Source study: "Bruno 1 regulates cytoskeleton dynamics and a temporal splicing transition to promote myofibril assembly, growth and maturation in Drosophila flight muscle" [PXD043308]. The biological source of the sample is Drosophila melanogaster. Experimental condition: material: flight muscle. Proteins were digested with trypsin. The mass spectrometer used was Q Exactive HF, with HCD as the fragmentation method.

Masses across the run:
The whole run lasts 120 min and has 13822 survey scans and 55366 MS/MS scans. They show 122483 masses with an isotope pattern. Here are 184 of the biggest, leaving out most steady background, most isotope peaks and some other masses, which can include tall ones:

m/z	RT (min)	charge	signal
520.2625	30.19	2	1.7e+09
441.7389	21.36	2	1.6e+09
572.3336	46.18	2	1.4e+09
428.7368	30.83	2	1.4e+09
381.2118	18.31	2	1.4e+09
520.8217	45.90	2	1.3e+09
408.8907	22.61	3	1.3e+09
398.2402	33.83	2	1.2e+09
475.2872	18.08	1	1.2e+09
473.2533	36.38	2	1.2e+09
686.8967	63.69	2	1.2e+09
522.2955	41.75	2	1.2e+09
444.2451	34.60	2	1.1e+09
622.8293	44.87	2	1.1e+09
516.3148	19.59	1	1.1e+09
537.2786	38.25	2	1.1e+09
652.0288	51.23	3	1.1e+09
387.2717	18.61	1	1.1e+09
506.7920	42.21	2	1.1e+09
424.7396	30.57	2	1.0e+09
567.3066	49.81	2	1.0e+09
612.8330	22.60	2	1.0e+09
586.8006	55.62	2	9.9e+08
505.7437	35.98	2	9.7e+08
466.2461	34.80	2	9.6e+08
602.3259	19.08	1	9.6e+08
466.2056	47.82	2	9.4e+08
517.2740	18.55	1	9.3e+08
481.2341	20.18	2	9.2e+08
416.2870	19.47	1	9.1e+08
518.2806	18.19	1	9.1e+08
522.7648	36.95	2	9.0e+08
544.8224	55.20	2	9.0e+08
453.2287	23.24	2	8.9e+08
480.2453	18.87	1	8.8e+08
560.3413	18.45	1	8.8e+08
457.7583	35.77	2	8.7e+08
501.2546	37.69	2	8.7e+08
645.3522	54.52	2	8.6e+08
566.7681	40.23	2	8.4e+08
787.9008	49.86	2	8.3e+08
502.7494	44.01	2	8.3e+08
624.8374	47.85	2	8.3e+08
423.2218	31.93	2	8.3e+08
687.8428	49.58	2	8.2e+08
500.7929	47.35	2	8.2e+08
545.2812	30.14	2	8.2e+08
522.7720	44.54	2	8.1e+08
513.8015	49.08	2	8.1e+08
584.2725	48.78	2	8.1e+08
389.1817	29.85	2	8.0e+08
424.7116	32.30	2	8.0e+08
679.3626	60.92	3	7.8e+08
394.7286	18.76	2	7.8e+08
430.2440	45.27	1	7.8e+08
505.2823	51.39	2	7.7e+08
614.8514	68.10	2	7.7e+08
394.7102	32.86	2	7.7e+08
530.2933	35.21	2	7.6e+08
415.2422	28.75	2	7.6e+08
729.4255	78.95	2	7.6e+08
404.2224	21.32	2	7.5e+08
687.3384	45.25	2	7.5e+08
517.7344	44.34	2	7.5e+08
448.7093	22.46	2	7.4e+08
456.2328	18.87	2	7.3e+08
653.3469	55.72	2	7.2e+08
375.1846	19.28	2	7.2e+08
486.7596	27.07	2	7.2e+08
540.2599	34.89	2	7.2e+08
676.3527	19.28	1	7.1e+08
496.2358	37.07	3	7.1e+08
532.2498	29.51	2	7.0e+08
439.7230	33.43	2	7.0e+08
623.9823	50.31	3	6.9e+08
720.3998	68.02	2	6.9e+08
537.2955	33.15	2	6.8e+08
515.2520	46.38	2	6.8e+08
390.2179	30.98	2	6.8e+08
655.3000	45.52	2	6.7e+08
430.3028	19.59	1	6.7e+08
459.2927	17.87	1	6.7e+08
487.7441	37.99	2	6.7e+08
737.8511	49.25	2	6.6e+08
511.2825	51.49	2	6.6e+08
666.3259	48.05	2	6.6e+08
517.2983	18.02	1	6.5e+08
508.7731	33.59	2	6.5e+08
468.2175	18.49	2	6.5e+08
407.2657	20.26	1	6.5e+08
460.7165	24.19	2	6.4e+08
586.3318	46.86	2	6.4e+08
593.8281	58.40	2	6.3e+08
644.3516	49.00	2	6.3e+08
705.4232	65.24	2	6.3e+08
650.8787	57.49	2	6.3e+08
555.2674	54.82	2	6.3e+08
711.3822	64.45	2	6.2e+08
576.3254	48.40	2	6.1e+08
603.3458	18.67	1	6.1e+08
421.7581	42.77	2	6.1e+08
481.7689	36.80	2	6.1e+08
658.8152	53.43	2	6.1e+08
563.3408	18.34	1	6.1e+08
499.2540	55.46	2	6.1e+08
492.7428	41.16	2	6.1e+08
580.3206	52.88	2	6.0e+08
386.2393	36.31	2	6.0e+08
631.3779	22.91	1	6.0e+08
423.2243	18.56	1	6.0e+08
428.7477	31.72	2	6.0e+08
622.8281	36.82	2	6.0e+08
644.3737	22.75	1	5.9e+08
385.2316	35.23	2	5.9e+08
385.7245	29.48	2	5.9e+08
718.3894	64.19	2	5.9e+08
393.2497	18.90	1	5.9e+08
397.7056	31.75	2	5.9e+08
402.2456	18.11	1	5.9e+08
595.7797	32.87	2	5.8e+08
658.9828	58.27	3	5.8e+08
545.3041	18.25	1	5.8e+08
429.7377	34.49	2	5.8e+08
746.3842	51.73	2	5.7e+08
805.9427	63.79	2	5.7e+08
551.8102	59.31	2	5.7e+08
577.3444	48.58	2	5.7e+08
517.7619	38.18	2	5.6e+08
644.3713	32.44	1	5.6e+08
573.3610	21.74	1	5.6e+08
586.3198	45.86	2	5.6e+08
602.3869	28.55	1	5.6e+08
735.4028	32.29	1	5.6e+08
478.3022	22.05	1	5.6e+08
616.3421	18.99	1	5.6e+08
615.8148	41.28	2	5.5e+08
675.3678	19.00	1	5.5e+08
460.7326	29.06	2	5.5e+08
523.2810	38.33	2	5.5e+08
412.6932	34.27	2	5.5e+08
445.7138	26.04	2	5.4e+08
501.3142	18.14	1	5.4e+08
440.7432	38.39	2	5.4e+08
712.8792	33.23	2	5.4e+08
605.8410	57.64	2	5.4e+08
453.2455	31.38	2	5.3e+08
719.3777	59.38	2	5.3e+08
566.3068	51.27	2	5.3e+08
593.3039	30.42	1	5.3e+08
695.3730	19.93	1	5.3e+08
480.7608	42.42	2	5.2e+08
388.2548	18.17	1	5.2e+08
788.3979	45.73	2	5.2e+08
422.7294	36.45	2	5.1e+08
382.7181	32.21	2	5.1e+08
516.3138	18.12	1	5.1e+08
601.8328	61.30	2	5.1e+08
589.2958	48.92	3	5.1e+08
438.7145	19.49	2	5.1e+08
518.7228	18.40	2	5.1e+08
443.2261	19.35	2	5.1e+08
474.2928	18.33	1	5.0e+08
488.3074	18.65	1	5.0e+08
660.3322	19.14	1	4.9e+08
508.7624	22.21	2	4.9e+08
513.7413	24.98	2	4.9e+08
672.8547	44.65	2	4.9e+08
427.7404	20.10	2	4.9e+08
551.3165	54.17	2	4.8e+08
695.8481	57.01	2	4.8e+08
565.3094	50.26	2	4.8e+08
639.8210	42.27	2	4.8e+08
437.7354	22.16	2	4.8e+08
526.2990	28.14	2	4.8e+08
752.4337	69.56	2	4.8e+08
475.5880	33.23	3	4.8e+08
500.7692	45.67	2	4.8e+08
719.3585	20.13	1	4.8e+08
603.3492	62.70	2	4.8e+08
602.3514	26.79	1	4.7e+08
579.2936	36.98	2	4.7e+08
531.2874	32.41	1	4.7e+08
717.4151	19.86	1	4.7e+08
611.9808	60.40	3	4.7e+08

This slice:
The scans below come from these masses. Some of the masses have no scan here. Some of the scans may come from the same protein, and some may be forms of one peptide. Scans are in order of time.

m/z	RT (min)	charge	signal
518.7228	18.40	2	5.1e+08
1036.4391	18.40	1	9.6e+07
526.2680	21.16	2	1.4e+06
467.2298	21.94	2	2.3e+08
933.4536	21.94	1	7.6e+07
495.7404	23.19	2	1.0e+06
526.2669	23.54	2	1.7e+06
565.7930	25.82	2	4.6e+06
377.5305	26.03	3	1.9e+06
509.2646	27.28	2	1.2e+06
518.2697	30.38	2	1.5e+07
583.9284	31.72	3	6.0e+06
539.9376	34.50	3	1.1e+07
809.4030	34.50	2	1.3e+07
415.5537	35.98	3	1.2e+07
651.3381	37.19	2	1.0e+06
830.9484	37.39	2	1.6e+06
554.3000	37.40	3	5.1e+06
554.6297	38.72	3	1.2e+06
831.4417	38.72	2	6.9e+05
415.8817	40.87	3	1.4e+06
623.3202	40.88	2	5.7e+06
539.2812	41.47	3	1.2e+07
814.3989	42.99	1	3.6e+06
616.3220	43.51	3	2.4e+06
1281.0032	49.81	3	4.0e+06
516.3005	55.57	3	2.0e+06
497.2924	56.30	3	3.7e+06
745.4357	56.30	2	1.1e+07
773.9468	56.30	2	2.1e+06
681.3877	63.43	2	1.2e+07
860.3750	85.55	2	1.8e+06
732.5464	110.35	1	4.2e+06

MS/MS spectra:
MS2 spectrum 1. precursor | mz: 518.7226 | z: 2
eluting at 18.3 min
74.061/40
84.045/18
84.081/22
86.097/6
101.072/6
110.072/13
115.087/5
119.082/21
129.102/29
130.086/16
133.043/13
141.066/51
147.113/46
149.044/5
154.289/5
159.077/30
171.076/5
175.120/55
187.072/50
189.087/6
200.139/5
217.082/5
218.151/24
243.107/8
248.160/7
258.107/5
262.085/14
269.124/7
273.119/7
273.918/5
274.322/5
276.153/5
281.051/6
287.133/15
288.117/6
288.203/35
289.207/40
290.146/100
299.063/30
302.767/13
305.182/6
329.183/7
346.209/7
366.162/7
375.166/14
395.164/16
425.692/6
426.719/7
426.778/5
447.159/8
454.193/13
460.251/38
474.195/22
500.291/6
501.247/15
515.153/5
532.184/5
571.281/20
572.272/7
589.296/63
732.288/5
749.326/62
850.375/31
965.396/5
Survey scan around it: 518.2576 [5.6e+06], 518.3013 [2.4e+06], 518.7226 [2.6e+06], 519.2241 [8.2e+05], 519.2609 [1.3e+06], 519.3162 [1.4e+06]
Suggested sequence: ADTC[+57.0215]ENQAK (confidence 99%)
Peak labels:
- y5+, 589.296
- y6+, 749.326
- b2+, 187.072
- y1+, 147.113
- imm. T, 74.061
- y4+, 460.251
- y7+, 850.375
- a2+, 159.077
- y1-H2O+, 129.102
- y2+, 218.151
- imm. K-NH3, 84.081
- y8-H2O++, 474.195
- y5-H2O+, 571.281
- imm. E-H2O, 84.045
- y1-NH3+, 130.086
- y6++, 375.166
- internal-TC[+57.0215], 262.085
- imm. C(cam), 133.043
- internal-NQ, 243.107
- y3-NH3+, 329.183
- y5-NH3+, 572.272
- y3+, 346.209
- y6-H2O++, 366.162
- y7++, 425.692
- imm. Q, 101.072
- internal-DT-CO, 189.087
- b3+, 288.117
- internal-DT, 217.082
- internal-C[+57.0215]ENQ, 532.184
- y2-H2O+, 200.139
- y8+, 965.396

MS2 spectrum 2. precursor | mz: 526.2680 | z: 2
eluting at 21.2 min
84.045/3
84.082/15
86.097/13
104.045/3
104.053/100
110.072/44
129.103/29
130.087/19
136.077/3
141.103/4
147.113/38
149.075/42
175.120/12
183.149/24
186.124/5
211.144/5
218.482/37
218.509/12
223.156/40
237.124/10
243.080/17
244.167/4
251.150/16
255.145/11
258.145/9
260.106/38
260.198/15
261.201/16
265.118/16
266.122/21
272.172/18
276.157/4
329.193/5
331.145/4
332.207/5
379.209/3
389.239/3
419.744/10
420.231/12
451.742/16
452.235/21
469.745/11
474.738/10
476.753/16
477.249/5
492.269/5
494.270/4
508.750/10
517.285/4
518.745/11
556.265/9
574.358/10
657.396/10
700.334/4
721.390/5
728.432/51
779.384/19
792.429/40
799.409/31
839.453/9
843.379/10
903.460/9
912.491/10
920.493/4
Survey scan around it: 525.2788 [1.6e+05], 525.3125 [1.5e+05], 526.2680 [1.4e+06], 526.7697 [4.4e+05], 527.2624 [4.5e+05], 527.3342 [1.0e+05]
Suggested sequence: MQAM[+15.9949]K[+57.0215]LEK (confidence 75%)
Peak labels:
- imm. M, 104.053
- y6-CH4SO+, 728.432
- y6+, 792.429
- y1+, 147.113
- b2+, 260.106
- y1-H2O+, 129.103
- y7-NH3++, 452.235
- y1-NH3+, 130.087
- b2-NH3+, 243.080
- y7-H2O++, 451.742
- imm. K-NH3, 84.082
- imm. L/I, 86.097
- y5-CH4SO+, 657.396
- y4+, 574.358
- y2-H2O+, 258.145
- y7-NH3+, 903.460
- y5+, 721.390
- internal-AM[+15.9949]K[+57.0215]L, 517.285
- y7+, 920.493
- y2+, 276.157
- parent-CH4SO++, 494.270
- b3+, 331.145
- y3+, 389.239
- imm. E-H2O, 84.045

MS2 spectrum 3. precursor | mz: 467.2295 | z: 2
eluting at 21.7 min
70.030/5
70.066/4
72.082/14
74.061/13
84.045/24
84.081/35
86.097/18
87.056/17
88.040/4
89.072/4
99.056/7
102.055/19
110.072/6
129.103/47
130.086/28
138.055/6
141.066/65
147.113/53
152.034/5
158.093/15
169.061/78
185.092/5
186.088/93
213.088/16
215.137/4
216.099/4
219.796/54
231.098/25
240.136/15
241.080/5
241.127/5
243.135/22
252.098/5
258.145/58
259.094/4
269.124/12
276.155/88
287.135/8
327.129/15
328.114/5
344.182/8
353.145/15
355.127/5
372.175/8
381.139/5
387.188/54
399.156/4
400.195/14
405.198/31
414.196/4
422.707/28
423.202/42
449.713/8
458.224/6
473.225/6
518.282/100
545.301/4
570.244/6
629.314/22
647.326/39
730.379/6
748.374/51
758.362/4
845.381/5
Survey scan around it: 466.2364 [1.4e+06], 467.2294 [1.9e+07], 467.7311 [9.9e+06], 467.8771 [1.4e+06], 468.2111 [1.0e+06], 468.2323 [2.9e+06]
Suggested sequence: ANTELEEK (confidence 99%)
Peak labels:
- y4+, 518.282
- b2+, 186.088
- y2+, 276.155
- b2-NH3+, 169.061
- y2-H2O+, 258.145
- y3-H2O+, 387.188
- y1+, 147.113
- y6+, 748.374
- y1-H2O+, 129.103
- y7-NH3++, 423.202
- y5+, 647.326
- imm. K-NH3, 84.081
- y3+, 405.198
- y1-NH3+, 130.086
- y7-H2O++, 422.707
- internal-TE, 231.098
- imm. E-H2O, 84.045
- y5-H2O+, 629.314
- internal-EL, 243.135
- imm. E, 102.055
- imm. L/I, 86.097
- imm. N, 87.056
- internal-TE-H2O, 213.088
- a2+, 158.093
- imm. T, 74.061
- b3-H2O+, 269.124
- internal-ELE, 372.175
- internal-TEL, 344.182
- b3+, 287.135
- parent-H2O++, 458.224
- internal-TELE, 473.225
- internal-EE-H2O, 241.080
- internal-EL-CO, 215.137
- internal-NT, 216.099
- b4-NH3+, 399.156
- internal-EE, 259.094

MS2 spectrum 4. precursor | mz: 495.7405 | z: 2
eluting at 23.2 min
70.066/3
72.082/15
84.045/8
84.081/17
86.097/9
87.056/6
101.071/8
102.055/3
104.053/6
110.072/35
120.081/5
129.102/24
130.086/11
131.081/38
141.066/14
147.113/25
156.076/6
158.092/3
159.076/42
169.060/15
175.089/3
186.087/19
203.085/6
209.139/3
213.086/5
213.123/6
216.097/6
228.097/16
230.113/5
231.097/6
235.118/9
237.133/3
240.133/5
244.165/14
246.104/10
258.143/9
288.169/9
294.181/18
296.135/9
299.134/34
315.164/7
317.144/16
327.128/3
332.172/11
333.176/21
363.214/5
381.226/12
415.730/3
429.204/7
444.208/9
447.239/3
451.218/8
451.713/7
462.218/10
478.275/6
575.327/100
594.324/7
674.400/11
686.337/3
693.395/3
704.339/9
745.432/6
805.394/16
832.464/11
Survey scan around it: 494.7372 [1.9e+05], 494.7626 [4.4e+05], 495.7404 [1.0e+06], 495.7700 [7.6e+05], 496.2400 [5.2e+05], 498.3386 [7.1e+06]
Against scan 3, this peptide measures about 57.02 Da heavier. Shared peaks include that scan's b2+ and y1+. Shifted by that mass: that scan's y2+ to 333.176, y3+ to 462.218, y5+ to 704.339, y6+ to 805.394.
Suggested sequence: ANTELEE[+57.0215]K (confidence 75%)
Peak labels:
- y1+, 147.113
- y1-H2O+, 129.102
- y2+, 333.176
- b2+, 186.087
- imm. K-NH3, 84.081
- y6+, 805.394
- b2-NH3+, 169.060
- y1-NH3+, 130.086
- y3+, 462.218
- y5+, 704.339
- imm. L/I, 86.097
- y3-H2O+, 444.208
- y7-H2O++, 451.218
- imm. E-H2O, 84.045
- y2-H2O+, 315.164
- y7-NH3++, 451.713
- imm. N, 87.056
- imm. E, 102.055
- a2+, 158.092
- y5-H2O+, 686.337

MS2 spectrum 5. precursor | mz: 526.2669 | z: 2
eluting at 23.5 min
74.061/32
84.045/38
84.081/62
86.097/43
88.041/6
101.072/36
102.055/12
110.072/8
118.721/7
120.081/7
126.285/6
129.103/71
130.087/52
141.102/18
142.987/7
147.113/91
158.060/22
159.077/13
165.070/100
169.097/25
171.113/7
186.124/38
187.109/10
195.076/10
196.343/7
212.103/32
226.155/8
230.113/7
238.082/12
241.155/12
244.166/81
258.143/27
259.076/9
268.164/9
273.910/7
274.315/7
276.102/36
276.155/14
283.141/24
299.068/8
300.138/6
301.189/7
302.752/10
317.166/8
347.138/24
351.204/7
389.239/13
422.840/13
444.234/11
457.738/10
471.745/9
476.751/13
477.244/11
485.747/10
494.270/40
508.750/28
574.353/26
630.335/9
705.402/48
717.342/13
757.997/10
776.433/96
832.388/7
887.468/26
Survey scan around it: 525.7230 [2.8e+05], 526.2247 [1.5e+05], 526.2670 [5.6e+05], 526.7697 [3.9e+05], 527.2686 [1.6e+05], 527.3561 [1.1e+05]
Suggested sequence: M[+15.9949]QAMK[+57.0215]LEK (confidence 75%)
Peak labels:
- y6+, 776.433
- y1+, 147.113
- y1-H2O+, 129.103
- imm. K-NH3, 84.081
- y1-NH3+, 130.087
- y5+, 705.402
- imm. L/I, 86.097
- parent-CH4SO++, 494.270
- imm. E-H2O, 84.045
- imm. Q, 101.072
- b2+, 276.102
- b2-CH4SO+, 212.103
- y2-H2O+, 258.143
- y4+, 574.353
- y7-NH3+, 887.468
- b3+, 347.138
- b3-CH4SO+, 283.141
- y2+, 276.155
- y3+, 389.239
- imm. E, 102.055
- y7-NH3++, 444.234
- b2-NH3+, 259.076

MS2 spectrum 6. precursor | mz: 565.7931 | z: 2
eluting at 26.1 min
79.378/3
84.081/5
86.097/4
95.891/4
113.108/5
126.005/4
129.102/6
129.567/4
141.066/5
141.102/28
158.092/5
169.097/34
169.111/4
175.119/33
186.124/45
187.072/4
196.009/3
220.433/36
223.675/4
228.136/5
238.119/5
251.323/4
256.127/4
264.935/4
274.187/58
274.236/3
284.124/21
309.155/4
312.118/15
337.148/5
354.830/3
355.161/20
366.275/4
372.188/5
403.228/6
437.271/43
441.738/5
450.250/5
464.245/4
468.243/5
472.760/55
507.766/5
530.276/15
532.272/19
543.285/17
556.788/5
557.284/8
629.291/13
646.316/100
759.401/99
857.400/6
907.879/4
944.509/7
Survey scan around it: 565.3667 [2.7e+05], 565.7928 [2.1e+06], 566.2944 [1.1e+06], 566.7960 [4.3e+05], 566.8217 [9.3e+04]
Suggested sequence: ADK[+57.0215]LNEEVR (confidence 90%)
Peak labels:
- y5+, 646.316
- y6+, 759.401
- y2+, 274.187
- y7++, 472.760
- y1+, 175.119
- b3-NH3+, 355.161
- y4+, 532.272
- y8++, 530.276
- y5-NH3+, 629.291
- parent-NH3++, 557.284
- y7+, 944.509
- b7+, 857.400
- y3+, 403.228
- b3+, 372.188
- parent-H2O++, 556.788
- y1-NH3+, 158.092
- internal-LN, 228.136
- b4-NH3+, 468.243
- b2+, 187.072
- y7-NH3++, 464.245
- imm. L/I, 86.097

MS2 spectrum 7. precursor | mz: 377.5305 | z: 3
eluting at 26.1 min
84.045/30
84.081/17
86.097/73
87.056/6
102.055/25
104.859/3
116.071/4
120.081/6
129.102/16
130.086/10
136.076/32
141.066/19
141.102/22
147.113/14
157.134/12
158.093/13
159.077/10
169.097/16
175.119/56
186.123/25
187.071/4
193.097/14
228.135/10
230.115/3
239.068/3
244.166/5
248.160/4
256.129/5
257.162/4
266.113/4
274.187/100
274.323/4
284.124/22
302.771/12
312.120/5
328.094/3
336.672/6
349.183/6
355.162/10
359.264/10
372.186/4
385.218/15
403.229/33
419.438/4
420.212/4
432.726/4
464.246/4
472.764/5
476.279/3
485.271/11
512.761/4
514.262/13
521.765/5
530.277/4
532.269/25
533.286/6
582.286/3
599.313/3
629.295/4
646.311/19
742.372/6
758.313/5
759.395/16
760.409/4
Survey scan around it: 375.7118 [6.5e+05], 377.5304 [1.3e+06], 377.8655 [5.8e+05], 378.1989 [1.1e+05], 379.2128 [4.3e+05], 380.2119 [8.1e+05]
Same neutral mass as scan 6, at another charge and at about the same time. The peaks in common include that scan's y1+, y2+, y3+, y4+, y5+, y6+, y7++ and y8++.
Suggested sequence: ADK[+57.0215]LNEEVR (confidence 90%)
Peak labels:
- y2+, 274.187
- imm. L/I, 86.097
- y1+, 175.119
- y3+, 403.229
- imm. E-H2O, 84.045
- imm. E, 102.055
- y4+, 532.269
- y5+, 646.311
- y6+, 759.395
- y3-H2O+, 385.218
- y4-H2O+, 514.262
- y1-NH3+, 158.093
- b4+, 485.271
- b3-NH3+, 355.162
- a2+, 159.077
- internal-LN, 228.135
- y6-NH3+, 742.372
- imm. N, 87.056
- y8-NH3++, 521.765
- y7++, 472.764
- b2+, 187.071
- y8++, 530.277
- b3+, 372.186
- y2-NH3+, 257.162
- y7-NH3++, 464.246
- b5-NH3+, 582.286
- b5+, 599.313

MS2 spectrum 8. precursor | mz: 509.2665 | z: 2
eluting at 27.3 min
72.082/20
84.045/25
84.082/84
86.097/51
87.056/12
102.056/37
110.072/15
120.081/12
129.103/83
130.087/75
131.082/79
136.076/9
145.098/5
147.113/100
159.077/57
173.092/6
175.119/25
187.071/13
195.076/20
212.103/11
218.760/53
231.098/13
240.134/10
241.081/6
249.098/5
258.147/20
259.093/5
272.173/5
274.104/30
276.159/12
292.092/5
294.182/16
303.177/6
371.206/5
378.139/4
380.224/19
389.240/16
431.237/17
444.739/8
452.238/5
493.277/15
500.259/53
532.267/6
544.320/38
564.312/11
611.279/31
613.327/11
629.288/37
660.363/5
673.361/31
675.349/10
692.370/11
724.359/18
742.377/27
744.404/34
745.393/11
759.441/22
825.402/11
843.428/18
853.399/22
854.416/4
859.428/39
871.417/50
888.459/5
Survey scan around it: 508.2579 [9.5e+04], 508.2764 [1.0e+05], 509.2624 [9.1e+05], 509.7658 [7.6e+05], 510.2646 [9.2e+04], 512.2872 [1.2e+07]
Suggested sequence: EEVRDLEK (confidence 99%)
Peak labels:
- y1+, 147.113
- imm. K-NH3, 84.082
- y1-H2O+, 129.103
- y1-NH3+, 130.087
- parent-H2O++, 500.259
- imm. L/I, 86.097
- b7+, 871.417
- b5+, 629.288
- a1+, 102.056
- b5-H2O+, 611.279
- b6+, 742.377
- imm. E-H2O, 84.045
- y6+, 759.441
- b7-H2O+, 853.399
- imm. V, 72.082
- y2-H2O+, 258.147
- y6++, 380.224
- a7+, 843.428
- b6-H2O+, 724.359
- y3+, 389.240
- a2+, 231.098
- y2+, 276.159
- y7++, 444.739
- b2-H2O+, 241.081
- b2+, 259.093
- internal-VRD, 371.206
- y5+, 660.363

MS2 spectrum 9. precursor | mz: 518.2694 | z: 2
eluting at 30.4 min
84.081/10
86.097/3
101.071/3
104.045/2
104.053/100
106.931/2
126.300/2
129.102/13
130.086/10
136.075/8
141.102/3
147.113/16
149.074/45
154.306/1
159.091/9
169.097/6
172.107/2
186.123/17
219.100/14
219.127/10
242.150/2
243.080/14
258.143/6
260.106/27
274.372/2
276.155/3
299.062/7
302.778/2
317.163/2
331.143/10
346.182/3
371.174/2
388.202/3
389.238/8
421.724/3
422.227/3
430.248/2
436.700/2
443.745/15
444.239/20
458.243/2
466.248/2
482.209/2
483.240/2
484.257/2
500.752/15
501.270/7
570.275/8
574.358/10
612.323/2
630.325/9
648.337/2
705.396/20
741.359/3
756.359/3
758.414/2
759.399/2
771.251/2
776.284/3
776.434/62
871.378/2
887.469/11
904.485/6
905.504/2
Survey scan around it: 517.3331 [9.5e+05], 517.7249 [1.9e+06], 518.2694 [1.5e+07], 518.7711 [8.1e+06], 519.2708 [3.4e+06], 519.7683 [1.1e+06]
Suggested sequence: MQAMK[+57.0215]LEK (confidence 75%)
Peak labels:
- imm. M, 104.053
- y6+, 776.434
- b2+, 260.106
- y5+, 705.396
- y7-NH3++, 444.239
- y1+, 147.113
- y7-H2O++, 443.745
- b2-NH3+, 243.080
- y1-H2O+, 129.102
- y7-NH3+, 887.469
- y1-NH3+, 130.086
- b3+, 331.143
- y4+, 574.358
- imm. K-NH3, 84.081
- y3+, 389.238
- y7+, 904.485
- y2-H2O+, 258.143
- imm. Q, 101.071
- y2+, 276.155
- internal-AMK[+57.0215], 388.202
- imm. L/I, 86.097
- internal-MK[+57.0215]L, 430.248
- y6-NH3+, 759.399
- y6-H2O+, 758.414
- b7-NH3++, 436.700
- internal-MK[+57.0215], 317.163

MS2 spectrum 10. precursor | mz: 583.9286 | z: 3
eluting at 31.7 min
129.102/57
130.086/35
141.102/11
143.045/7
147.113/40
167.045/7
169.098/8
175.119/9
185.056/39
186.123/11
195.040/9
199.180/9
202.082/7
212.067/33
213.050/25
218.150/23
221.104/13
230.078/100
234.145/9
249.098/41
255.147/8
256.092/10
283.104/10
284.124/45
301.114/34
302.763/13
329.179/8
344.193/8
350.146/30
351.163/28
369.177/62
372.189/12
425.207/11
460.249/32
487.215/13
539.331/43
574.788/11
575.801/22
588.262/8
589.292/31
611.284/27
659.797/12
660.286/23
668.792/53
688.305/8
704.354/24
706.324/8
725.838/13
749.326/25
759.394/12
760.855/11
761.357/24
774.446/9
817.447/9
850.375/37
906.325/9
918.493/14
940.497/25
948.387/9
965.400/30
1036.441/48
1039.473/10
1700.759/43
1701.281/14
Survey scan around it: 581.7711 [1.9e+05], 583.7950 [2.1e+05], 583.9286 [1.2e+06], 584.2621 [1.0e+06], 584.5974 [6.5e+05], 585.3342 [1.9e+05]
Compared with scan 1, the neutral mass is about 713.33 Da heavier. Recurring here: that scan's y1+, y2+, y4+, y5+, y6+, y7+ and y8+.
Suggested sequence: DNAIDK[+57.0215]ADTC[+57.0215]ENQAK (confidence 75%)
Peak labels:
- b2+, 230.078
- y1-H2O+, 129.102
- y11++, 668.792
- y9+, 1036.441
- y1+, 147.113
- y7+, 850.375
- y1-NH3+, 130.086
- b3+, 301.114
- b2-H2O+, 212.067
- y4+, 460.249
- y5+, 589.292
- y8+, 965.400
- y10++, 611.284
- y6+, 749.326
- b2-NH3+, 213.050
- y11-NH3++, 660.286
- y2+, 218.150
- internal-DK[+57.0215]AD, 487.215
- internal-DK[+57.0215]A, 372.189
- y11-H2O++, 659.797
- y13++, 760.855
- b3-H2O+, 283.104
- y3-NH3+, 329.179
- a2+, 202.082

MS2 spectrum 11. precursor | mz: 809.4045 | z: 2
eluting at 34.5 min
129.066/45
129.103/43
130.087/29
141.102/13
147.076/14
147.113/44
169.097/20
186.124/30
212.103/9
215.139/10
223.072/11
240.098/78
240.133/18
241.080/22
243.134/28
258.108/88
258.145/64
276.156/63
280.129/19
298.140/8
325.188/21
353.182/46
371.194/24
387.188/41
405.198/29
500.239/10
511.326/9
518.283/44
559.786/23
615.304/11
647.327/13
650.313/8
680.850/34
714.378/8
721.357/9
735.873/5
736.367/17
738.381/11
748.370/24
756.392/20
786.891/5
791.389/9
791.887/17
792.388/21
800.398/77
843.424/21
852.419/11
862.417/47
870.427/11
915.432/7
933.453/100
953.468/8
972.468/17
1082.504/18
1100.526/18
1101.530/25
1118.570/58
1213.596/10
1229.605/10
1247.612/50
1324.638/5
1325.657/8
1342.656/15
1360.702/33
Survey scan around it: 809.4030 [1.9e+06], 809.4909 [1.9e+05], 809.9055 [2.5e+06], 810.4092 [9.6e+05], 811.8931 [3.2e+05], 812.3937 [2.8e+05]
Relative to scan 3, the neutral mass is about 684.35 Da heavier. Shared peaks include that scan's y1+, y2+, y3+, y4+, y5+ and y6+. Moved by the same mass: that scan's b2+ to 870.427 (b7+ here).
Suggested sequence: EQLEK[+57.0215]ANTELEEK (confidence 90%)
Peak labels:
- y8+, 933.453
- b2+, 258.108
- b2-H2O+, 240.098
- parent-H2O++, 800.398
- y2-H2O+, 258.145
- y2+, 276.156
- y9+, 1118.570
- y10+, 1247.612
- y7+, 862.417
- b3-H2O+, 353.182
- y4+, 518.283
- y1+, 147.113
- y1-H2O+, 129.103
- y3-H2O+, 387.188
- y11++, 680.850
- y11+, 1360.702
- y1-NH3+, 130.087
- y3+, 405.198
- internal-LE, 243.134
- y9-NH3+, 1101.530
- b3+, 371.194
- y6+, 748.370
- y9++, 559.786
- b2-NH3+, 241.080
- b6+, 756.392
- b9-H2O+, 1082.504
- b9+, 1100.526
- y12-NH3++, 736.367
- b11+, 1342.656
- y5+, 647.327
- b7-H2O+, 852.419
- b6-H2O+, 738.381
- y10-H2O++, 615.304
- b7+, 870.427
- y10-H2O+, 1229.605
- internal-LE-CO, 215.139
- b10+, 1213.596
- b4+, 500.239
- b8-H2O+, 953.468
- y8-H2O+, 915.432
- y12-H2O++, 735.873
- b11-H2O+, 1324.638

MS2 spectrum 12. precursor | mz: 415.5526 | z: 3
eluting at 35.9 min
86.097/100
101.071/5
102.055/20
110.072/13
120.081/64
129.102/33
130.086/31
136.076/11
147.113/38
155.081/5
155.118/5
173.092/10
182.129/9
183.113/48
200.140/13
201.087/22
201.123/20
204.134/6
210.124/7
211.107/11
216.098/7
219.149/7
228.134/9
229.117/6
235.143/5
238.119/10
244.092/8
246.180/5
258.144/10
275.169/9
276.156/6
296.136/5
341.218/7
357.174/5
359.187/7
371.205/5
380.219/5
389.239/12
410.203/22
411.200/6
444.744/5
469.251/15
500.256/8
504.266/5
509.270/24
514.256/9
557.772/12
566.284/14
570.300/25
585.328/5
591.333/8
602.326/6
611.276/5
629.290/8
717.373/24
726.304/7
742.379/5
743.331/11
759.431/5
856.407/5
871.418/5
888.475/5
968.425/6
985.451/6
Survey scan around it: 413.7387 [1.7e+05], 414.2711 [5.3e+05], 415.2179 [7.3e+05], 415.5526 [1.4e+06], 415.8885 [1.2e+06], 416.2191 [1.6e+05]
Compared with scan 8, the neutral mass is about 227.12 Da heavier. Recurring here: that scan's y1+, y2+, y3+, y6+, y6++ and y7++. Moved by the same mass: that scan's b5+ to 856.407 (b7+ here).
Suggested sequence: LNEEVRDLEK (confidence 99%)
Peak labels:
- imm. L/I, 86.097
- y1+, 147.113
- y1-H2O+, 129.102
- y1-NH3+, 130.086
- y8++, 509.270
- imm. E, 102.055
- y9++, 566.284
- a2+, 200.140
- y9-NH3++, 557.772
- y3+, 389.239
- b2-NH3+, 211.107
- y2-H2O+, 258.144
- b2+, 228.134
- y8-H2O++, 500.256
- b2-H2O+, 210.124
- y2+, 276.156
- y7++, 444.744
- y4+, 504.266
- b3+, 357.174
- b7+, 856.407
- y6+, 759.431
- y7+, 888.475
- y6++, 380.219
- b6++, 371.205

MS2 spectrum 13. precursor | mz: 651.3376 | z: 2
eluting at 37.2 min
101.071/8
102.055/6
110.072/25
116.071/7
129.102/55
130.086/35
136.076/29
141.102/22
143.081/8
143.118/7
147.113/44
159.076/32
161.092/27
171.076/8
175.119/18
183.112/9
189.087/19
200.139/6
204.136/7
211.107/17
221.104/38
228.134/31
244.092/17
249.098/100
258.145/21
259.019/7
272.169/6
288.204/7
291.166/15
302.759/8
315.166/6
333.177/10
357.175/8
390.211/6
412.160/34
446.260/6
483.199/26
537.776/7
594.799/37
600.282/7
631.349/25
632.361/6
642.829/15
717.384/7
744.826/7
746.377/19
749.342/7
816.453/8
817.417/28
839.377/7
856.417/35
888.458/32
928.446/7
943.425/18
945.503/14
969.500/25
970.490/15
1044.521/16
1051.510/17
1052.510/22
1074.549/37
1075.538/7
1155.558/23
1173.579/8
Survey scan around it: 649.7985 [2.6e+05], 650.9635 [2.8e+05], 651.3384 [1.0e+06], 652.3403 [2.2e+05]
Compared with scan 12, this peptide measures about 57.02 Da heavier. Recurring here: scan 12's b2+, b3+, b7+ and y1+. Moved by the same mass, divided by the ion's charge: scan 12's y2+ to 333.177, y3+ to 446.260, y6+ to 816.453, y7+ to 945.503, y8++ to 537.776.
Suggested sequence: LNEEVRDLE[+57.0215]K (confidence 90%)
Peak labels:
- y1-H2O+, 129.102
- y1+, 147.113
- y8+, 1074.549
- y9++, 594.799
- b7+, 856.417
- y1-NH3+, 130.086
- b2+, 228.134
- b8+, 969.500
- b9+, 1155.558
- b2-NH3+, 211.107
- parent-NH3++, 642.829
- y7+, 945.503
- y2+, 333.177
- y6+, 816.453
- b3+, 357.175
- b7-NH3+, 839.377
- y8++, 537.776
- y5+, 717.384
- y3+, 446.260
- a2+, 200.139
- imm. E, 102.055
- y2-H2O+, 315.166

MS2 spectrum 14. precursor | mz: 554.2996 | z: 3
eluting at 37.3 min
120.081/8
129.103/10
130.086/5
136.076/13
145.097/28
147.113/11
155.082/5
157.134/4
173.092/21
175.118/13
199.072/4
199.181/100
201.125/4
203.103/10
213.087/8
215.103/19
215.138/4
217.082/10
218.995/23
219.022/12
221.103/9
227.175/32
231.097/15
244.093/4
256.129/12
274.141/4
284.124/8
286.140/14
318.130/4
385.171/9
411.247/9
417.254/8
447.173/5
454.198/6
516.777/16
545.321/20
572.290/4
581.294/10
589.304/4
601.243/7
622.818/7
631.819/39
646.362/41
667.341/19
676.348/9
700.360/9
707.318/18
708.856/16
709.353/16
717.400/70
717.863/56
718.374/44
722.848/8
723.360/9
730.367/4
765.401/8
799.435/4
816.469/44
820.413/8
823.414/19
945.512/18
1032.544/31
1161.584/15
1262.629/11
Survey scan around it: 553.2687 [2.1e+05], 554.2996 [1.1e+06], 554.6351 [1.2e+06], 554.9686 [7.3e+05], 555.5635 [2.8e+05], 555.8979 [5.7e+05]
Suggested sequence: LLTATESEVATQNRK (confidence 99%)
Peak labels:
- a2+, 199.181
- y6+, 717.400
- y13++, 717.863
- y7+, 816.469
- y5+, 646.362
- y11++, 631.819
- b2+, 227.175
- y9+, 1032.544
- internal-TA-CO, 145.097
- internal-TA, 173.092
- y4+, 545.321
- y12++, 667.341
- y8+, 945.512
- y9++, 516.777
- y13-NH3++, 709.353
- y13-H2O++, 708.856
- y10+, 1161.584
- internal-TE, 231.097
- internal-TAT-H2O, 256.129
- y11+, 1262.629
- y1+, 147.113
- y10++, 581.294
- internal-ES, 217.082
- y1-H2O+, 129.103
- internal-TE-CO, 203.103
- y3+, 417.254
- internal-TE-H2O, 213.087
- y14-H2O++, 765.401
- y11-H2O++, 622.818
- internal-TA-H2O, 155.082
- y1-NH3+, 130.086
- internal-TESE, 447.173
- y10-H2O++, 572.290
- internal-LT, 215.138
- internal-TAT, 274.141
- internal-ES-H2O, 199.072
- internal-TES, 318.130
- y7-NH3+, 799.435

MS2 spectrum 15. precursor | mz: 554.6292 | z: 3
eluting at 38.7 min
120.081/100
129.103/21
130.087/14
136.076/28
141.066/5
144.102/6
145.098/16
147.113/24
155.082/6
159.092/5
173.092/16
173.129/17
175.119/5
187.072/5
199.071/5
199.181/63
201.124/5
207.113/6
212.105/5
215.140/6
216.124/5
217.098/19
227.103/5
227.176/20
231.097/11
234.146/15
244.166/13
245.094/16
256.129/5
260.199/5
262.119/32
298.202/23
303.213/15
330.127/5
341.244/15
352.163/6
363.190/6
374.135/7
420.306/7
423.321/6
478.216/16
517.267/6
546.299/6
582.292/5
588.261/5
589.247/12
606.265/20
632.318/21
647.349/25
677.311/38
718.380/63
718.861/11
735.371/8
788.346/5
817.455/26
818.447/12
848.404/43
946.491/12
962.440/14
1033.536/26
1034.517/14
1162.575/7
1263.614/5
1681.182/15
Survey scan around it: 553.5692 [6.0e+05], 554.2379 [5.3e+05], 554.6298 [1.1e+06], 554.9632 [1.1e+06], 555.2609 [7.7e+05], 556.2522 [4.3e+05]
Relative to scan 14, this peptide measures about 0.99 Da heavier. Recurring here: that scan's b2+ and y1+. Moved by the same mass: that scan's y4+ to 546.299, y5+ to 647.349, y6+ to 718.380, y7+ to 817.455, y8+ to 946.491.
Suggested sequence: LLTATESEVATQN[+0.9840]RK (confidence 90%); LLTATESEVATQ[+0.9840]NRK (confidence 10%)
Peak labels (top candidate):
- a2+, 199.181
- y6+, 718.380
- y7+, 817.455
- y9+, 1033.536
- y5+, 647.349
- y1+, 147.113
- y11++, 632.318
- y1-H2O+, 129.103
- b2+, 227.176
- y2+, 303.213
- y1-NH3+, 130.087
- y8+, 946.491
- y10+, 1162.575
- y9++, 517.267
- y4+, 546.299
- y11+, 1263.614

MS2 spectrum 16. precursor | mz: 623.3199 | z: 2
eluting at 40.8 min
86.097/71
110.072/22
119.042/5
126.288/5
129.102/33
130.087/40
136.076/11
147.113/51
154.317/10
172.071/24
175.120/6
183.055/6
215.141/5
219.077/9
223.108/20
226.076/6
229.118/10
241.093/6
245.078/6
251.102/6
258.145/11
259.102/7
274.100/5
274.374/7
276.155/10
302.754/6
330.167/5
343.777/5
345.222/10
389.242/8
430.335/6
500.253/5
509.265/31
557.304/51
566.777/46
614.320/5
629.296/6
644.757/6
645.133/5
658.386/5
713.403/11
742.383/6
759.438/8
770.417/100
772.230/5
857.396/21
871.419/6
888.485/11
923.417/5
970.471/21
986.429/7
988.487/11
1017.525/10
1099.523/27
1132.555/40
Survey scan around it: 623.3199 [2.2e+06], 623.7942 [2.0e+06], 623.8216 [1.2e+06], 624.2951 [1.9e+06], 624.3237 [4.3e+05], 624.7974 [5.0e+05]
Compared with scan 12, this peptide measures about 0.99 Da heavier. Recurring here: scan 12's y1+, y2+, y3+, y6+, y7+ and y8++. Shifted by that mass, divided by the ion's charge: that scan's b2+ to 229.118, b7+ to 857.396, y9++ to 566.777.
Suggested sequence: LN[+0.9840]EEVRDLEK (confidence 99%)
Peak labels:
- imm. L/I, 86.097
- y1+, 147.113
- y9++, 566.777
- y9+, 1132.555
- y1-NH3+, 130.087
- y1-H2O+, 129.102
- y8++, 509.265
- b9+, 1099.523
- b8+, 970.471
- b7+, 857.396
- y2-H2O+, 258.145
- y7+, 888.485
- y8+, 1017.525
- y2+, 276.155
- b2+, 229.118
- y6+, 759.438
- y3+, 389.242
- b6+, 742.383
- internal-N[+0.9840]E, 245.078
- y8-H2O++, 500.253
- a3+, 330.167
- parent-H2O++, 614.320

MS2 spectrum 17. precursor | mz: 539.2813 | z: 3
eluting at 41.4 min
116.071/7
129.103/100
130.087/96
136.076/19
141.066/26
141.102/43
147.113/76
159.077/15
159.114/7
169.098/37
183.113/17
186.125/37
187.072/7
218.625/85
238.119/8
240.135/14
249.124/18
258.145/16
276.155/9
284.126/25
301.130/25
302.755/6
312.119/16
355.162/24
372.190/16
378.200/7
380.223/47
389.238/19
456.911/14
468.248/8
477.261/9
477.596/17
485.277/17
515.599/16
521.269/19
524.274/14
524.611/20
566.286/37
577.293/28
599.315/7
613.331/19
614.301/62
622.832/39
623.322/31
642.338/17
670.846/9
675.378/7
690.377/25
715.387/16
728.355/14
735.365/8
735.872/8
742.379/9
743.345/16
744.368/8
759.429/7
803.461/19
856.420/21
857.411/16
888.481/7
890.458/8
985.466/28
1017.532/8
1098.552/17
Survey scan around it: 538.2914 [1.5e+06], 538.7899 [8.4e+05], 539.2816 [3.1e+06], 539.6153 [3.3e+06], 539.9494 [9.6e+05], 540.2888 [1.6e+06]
Compared with scan 12, this peptide measures about 371.19 Da heavier. Recurring here: scan 12's y1+, y2+, y3+, y6+, y6++, y7+ and y9++. Moved by the same mass: scan 12's b2+ to 599.315 (b5+ here), b3+ to 728.355 (b6+ here).
Suggested sequence: ADK[+57.0215]LNEEVRDLEK (confidence 90%)
Peak labels:
- y1-H2O+, 129.103
- y1-NH3+, 130.087
- y1+, 147.113
- b10++, 614.301
- y6++, 380.223
- y10++, 622.832
- y9++, 566.286
- b3-NH3+, 355.162
- y3+, 389.238
- b4+, 485.277
- b7+, 857.411
- y2-H2O+, 258.145
- b3+, 372.190
- y12+++, 515.599
- y11++, 715.387
- a2+, 159.077
- b6+, 728.355
- b11++, 670.846
- y2+, 276.155
- y11+++, 477.261
- b4-NH3+, 468.248
- b12++ isotope, 735.872
- y8+, 1017.532
- b12++, 735.365
- b5+, 599.315
- b2+, 187.072
- y6+, 759.429
- y7+, 888.481

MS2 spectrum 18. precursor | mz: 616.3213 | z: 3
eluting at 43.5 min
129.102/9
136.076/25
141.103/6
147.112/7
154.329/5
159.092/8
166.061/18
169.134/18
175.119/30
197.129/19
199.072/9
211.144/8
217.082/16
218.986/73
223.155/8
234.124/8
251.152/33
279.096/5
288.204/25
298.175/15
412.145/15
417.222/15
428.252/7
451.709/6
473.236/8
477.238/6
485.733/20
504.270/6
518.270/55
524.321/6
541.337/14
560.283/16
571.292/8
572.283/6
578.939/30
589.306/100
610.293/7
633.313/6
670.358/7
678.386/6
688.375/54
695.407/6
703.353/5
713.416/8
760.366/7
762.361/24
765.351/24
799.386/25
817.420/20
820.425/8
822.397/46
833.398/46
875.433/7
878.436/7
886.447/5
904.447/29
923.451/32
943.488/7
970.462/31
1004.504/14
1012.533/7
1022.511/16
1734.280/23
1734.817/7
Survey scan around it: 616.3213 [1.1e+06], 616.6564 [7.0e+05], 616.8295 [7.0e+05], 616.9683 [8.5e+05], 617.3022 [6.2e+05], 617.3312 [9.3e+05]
Suggested sequence: EK[+57.0215]LLTATESEVATQNR (confidence 55%); [+57.0215]-EKLLTATESEVATQNR (confidence 10%); E[+57.0215]KLLTATESEVATQNR (confidence 5%)
Peak labels (top candidate):
- y5+, 589.306
- y4+, 518.270
- y6+, 688.375
- y1+, 175.119
- y8+, 904.447
- y7+, 817.420
- y3+, 417.222
- b4+, 541.337
- y5-H2O+, 571.292
- b6+, 713.416
- b3+, 428.252
- b9-H2O+, 1012.533
- y5-NH3+, 572.283
- b6-H2O+, 695.407
- y8-H2O+, 886.447

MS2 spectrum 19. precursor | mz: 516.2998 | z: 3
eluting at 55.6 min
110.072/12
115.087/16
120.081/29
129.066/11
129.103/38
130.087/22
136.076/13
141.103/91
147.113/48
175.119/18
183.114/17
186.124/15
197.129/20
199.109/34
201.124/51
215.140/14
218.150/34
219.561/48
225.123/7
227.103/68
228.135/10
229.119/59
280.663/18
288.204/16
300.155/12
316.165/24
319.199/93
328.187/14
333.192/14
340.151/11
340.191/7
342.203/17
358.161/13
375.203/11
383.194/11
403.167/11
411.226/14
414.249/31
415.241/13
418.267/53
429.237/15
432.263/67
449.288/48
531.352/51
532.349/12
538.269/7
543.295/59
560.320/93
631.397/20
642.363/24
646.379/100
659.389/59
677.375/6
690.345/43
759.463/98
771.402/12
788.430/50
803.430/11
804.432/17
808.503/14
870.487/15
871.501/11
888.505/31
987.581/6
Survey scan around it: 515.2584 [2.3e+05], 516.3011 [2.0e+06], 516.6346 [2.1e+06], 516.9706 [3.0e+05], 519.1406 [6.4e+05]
Suggested sequence: [+57.0215]-KFVQVEIDLVTAK (confidence 65%); K[+57.0215]FVQVEIDLVTAK (confidence 25%)
Peak labels (top candidate):
- y6+, 646.379
- y7+, 759.463
- b4+, 560.320
- y3+, 319.199
- b3+, 432.263
- internal-VE, 229.119
- b5+, 659.389
- b4-NH3+, 543.295
- y4+, 418.267
- y2-NH3+, 201.124
- y5+, 531.352
- b6+, 788.430
- y1+, 147.113
- y1-H2O+, 129.103
- y2+, 218.150
- y8+, 888.505
- b3-H2O+, 414.249
- imm. F, 120.081
- b5-NH3+, 642.363
- b2-NH3+, 316.165
- y1-NH3+, 130.087
- a5+, 631.397
- b4++, 280.663
- internal-VEI, 342.203
- internal-DLVT, 429.237
- b1+, 186.124
- b2+, 333.192
- internal-DLV, 328.187
- internal-EID, 358.161
- b6-NH3+, 771.402
- internal-EID-H2O, 340.151
- internal-FVQ, 375.203
- internal-VQ, 228.135
- y9+, 987.581

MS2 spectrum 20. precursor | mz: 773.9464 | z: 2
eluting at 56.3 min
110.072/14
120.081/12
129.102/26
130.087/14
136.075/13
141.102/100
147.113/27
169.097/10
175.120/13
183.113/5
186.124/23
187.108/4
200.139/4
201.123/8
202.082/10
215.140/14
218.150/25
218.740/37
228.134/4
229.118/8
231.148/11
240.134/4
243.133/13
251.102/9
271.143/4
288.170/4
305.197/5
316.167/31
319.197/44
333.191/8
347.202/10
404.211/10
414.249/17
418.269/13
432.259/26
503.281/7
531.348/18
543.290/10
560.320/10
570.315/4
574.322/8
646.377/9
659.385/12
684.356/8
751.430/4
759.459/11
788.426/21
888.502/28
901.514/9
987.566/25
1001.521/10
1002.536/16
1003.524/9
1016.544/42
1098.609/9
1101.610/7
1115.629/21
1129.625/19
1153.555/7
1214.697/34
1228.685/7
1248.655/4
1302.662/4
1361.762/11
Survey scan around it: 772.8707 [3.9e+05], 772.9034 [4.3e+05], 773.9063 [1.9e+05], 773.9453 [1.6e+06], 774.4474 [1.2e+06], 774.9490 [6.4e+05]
Suggested sequence: K[+57.0215]FVQVEIDLVTAK (confidence 70%); [+57.0215]-KFVQVEIDLVTAK (confidence 15%)
Peak labels (top candidate):
- y3+, 319.197
- b8+, 1016.544
- y11+, 1214.697
- b2-NH3+, 316.167
- y8+, 888.502
- y1+, 147.113
- y1-H2O+, 129.102
- b3+, 432.259
- y9+, 987.566
- y2+, 218.150
- b6+, 788.426
- y10+, 1115.629
- b9+, 1129.625
- y5+, 531.348
- b3-H2O+, 414.249
- y1-NH3+, 130.087
- internal-EI-CO, 215.140
- internal-EI, 243.133
- y4+, 418.269
- b5+, 659.385
- imm. F, 120.081
- y12+, 1361.762
- y7+, 759.459
- b4+, 560.320
- b4-NH3+, 543.290
- b7+, 901.514
- y10-NH3+, 1098.609
- y6+, 646.377
- internal-VE, 229.118
- b2+, 333.191
- y2-NH3+, 201.123
- b10+, 1228.685
- a2+, 305.197
- y2-H2O+, 200.139
- internal-VQ, 228.134

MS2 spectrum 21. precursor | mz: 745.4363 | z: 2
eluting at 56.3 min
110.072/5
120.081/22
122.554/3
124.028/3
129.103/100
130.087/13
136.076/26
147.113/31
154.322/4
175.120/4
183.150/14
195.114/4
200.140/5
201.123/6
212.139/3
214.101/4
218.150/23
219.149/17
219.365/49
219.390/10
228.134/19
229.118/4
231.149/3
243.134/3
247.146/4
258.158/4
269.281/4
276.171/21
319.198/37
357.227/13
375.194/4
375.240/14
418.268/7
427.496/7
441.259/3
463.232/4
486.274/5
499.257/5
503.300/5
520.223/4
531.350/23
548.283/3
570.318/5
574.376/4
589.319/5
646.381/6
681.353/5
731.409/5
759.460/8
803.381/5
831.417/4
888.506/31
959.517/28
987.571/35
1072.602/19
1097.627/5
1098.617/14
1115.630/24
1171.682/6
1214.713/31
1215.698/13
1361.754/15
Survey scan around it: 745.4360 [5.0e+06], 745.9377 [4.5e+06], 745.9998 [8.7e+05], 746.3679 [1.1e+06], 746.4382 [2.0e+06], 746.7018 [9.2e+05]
Suggested sequence: KFVQVEIDLVTAK (confidence 99%)
Peak labels:
- y1-H2O+, 129.103
- y3+, 319.198
- y9+, 987.571
- y8+, 888.506
- y11+, 1214.713
- y1+, 147.113
- b8+, 959.517
- y10+, 1115.630
- y2+, 218.150
- y5+, 531.350
- imm. F, 120.081
- b2+, 276.171
- internal-VQ, 228.134
- b9+, 1072.602
- internal-FV-CO, 219.149
- y12+, 1361.754
- y10-NH3+, 1098.617
- b3+, 375.240
- y1-NH3+, 130.087
- b3-H2O+, 357.227
- y7+, 759.460
- y4+, 418.268
- y6+, 646.381
- y2-NH3+, 201.123
- b10+, 1171.682
- b6+, 731.409
- y2-H2O+, 200.140
- b4+, 503.300
- b4-NH3+, 486.274
- y10-H2O+, 1097.627
- b2-H2O+, 258.158
- internal-VE, 229.118
- internal-FV, 247.146
- internal-EI, 243.134

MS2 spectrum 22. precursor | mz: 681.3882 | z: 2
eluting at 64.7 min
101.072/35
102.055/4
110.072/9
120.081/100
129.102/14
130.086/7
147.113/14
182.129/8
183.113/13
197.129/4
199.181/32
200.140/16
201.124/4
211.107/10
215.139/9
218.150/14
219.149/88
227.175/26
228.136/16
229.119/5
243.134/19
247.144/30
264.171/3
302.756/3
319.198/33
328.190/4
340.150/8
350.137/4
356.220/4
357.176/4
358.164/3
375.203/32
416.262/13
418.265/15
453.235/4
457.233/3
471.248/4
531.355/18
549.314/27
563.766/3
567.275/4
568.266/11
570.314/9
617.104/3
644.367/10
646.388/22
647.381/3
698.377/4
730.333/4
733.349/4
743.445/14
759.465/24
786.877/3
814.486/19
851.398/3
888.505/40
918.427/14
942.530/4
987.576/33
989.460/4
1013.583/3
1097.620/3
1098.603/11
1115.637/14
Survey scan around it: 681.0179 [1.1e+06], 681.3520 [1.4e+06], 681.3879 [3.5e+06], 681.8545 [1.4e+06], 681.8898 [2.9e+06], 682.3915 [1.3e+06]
Compared with scan 21, the neutral mass is about 128.10 Da lighter. Shared peaks include scan 21's y3+, y4+, y5+, y6+, y7+, y8+, y9+ and y10+. Shifted by that mass: that scan's b3+ to 247.144 (b2+ here), b4+ to 375.203 (b3+ here).
Suggested sequence: FVQVEIDLVTAK (confidence 99%)
Peak labels:
- imm. F, 120.081
- a2+, 219.149
- y8+, 888.505
- imm. Q, 101.072
- y9+, 987.576
- y3+, 319.198
- b3+, 375.203
- b2+, 247.144
- y10-H2O++, 549.314
- y7+, 759.465
- y6+, 646.388
- internal-EI, 243.134
- y5+, 531.355
- y2-H2O+, 200.140
- internal-VQ, 228.136
- y4+, 418.265
- y10+, 1115.637
- y1-H2O+, 129.102
- y1+, 147.113
- y2+, 218.150
- y10-NH3+, 1098.603
- internal-VE-H2O, 211.107
- internal-EI-CO, 215.139
- internal-EID-H2O, 340.150
- y1-NH3+, 130.086
- internal-VE, 229.119
- imm. E, 102.055
- y2-NH3+, 201.124
- b6-H2O+, 698.377
- internal-EIDL, 471.248
- internal-QVE, 357.176
- internal-VEID, 457.233
- internal-EID, 358.164
- y10-H2O+, 1097.620

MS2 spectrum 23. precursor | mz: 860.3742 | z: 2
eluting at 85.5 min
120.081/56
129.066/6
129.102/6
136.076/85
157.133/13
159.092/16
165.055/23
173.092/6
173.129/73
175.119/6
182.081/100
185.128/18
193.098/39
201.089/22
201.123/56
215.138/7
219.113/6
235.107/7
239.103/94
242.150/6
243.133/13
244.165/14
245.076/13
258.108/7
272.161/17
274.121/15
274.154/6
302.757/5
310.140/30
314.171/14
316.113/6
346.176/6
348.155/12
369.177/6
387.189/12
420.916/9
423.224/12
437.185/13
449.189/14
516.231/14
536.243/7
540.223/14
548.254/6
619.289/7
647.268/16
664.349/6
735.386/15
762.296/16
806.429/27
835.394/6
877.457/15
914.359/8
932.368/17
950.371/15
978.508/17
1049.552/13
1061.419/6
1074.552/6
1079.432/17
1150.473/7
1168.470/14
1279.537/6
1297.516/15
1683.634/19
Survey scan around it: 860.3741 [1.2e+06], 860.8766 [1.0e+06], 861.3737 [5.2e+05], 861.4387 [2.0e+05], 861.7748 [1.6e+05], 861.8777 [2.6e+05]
Suggested sequence: SLADEMDSTFAELAGY (confidence 99%)
Peak labels:
- y1+, 182.081
- y2+, 239.103
- imm. Y, 136.076
- a2+, 173.129
- imm. F, 120.081
- b2+, 201.123
- y3+, 310.140
- internal-AE, 201.089
- internal-LA, 185.128
- b9-H2O+, 932.368
- b3+, 272.161
- b10-H2O+, 1079.432
- b7+, 762.296
- b6+, 647.268
- b12+, 1297.516
- b9+, 950.371
- b5+, 516.231
- a3+, 244.165
- internal-AEL, 314.171
- internal-DE, 245.076
- internal-LA-CO, 157.133
- internal-EL, 243.133
- internal-FAE, 348.155
- b4+, 387.189
- y4+, 423.224
- internal-EL-CO, 215.138
- b11-H2O+, 1150.473
- b4-H2O+, 369.177
- internal-ADE, 316.113
- internal-LAG, 242.150
- internal-AG, 129.066
- internal-AE-CO, 173.092
- internal-FA, 219.113

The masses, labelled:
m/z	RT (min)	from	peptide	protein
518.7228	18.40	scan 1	ADTC[+57.0215]ENQAK	Tm2
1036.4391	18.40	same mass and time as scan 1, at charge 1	ADTC[+57.0215]ENQAK	Tm2
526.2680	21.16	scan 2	MQAM[+15.9949]K[+57.0215]LEK (uncertain)	Tm2, if the peptide is right
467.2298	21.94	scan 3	ANTELEEK	Tm2
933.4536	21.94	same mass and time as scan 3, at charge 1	ANTELEEK	Tm2
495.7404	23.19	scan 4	ANTELEE[+57.0215]K (uncertain)	Tm2, if the peptide is right
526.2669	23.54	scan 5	M[+15.9949]QAMK[+57.0215]LEK (uncertain)	Tm2, if the peptide is right
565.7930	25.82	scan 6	ADK[+57.0215]LNEEVR	Tm2
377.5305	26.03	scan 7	ADK[+57.0215]LNEEVR	Tm2
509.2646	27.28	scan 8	EEVRDLEK	Tm2
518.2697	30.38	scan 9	MQAMK[+57.0215]LEK (uncertain)	Tm2, if the peptide is right
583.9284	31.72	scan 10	DNAIDK[+57.0215]ADTC[+57.0215]ENQAK (uncertain)	Tm2, if the peptide is right
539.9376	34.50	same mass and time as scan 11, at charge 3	EQLEK[+57.0215]ANTELEEK	Tm2
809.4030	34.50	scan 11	EQLEK[+57.0215]ANTELEEK	Tm2
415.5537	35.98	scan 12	LNEEVRDLEK	Tm2
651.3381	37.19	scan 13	LNEEVRDLE[+57.0215]K	Tm2
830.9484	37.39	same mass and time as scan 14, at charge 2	LLTATESEVATQNRK	Tm2
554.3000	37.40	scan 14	LLTATESEVATQNRK	Tm2
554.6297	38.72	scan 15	LLTATESEVATQN[+0.9840]RK (site uncertain)	Tm2
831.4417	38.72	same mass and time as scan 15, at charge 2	LLTATESEVATQN[+0.9840]RK (site uncertain)	Tm2
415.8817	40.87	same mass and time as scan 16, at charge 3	LN[+0.9840]EEVRDLEK	Tm2
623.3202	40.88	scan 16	LN[+0.9840]EEVRDLEK	Tm2
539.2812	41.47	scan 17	ADK[+57.0215]LNEEVRDLEK	Tm2
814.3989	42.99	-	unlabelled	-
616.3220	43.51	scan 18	EK[+57.0215]LLTATESEVATQNR (uncertain)	Tm2, if the peptide is right
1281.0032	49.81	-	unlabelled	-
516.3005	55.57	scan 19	[+57.0215]-KFVQVEIDLVTAK (site uncertain)	Tm2
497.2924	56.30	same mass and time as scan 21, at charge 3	KFVQVEIDLVTAK	Tm2
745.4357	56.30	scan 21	KFVQVEIDLVTAK	Tm2
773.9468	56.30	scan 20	K[+57.0215]FVQVEIDLVTAK (site uncertain)	Tm2
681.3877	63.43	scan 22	FVQVEIDLVTAK	Tm2
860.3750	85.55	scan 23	SLADEMDSTFAELAGY	a variant or close relative of Tm2
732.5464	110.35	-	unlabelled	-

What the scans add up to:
- Scans 1, 3, 6, 7, 8, 11, 12, 13, 14, 15, 16, 17, 19, 20, 21, 22 and 23: 11 peptides of Tropomyosin-2 (Tm2, P09491) or of its close relatives. Scans 2, 4, 5, 9, 10 and 18 may belong here too.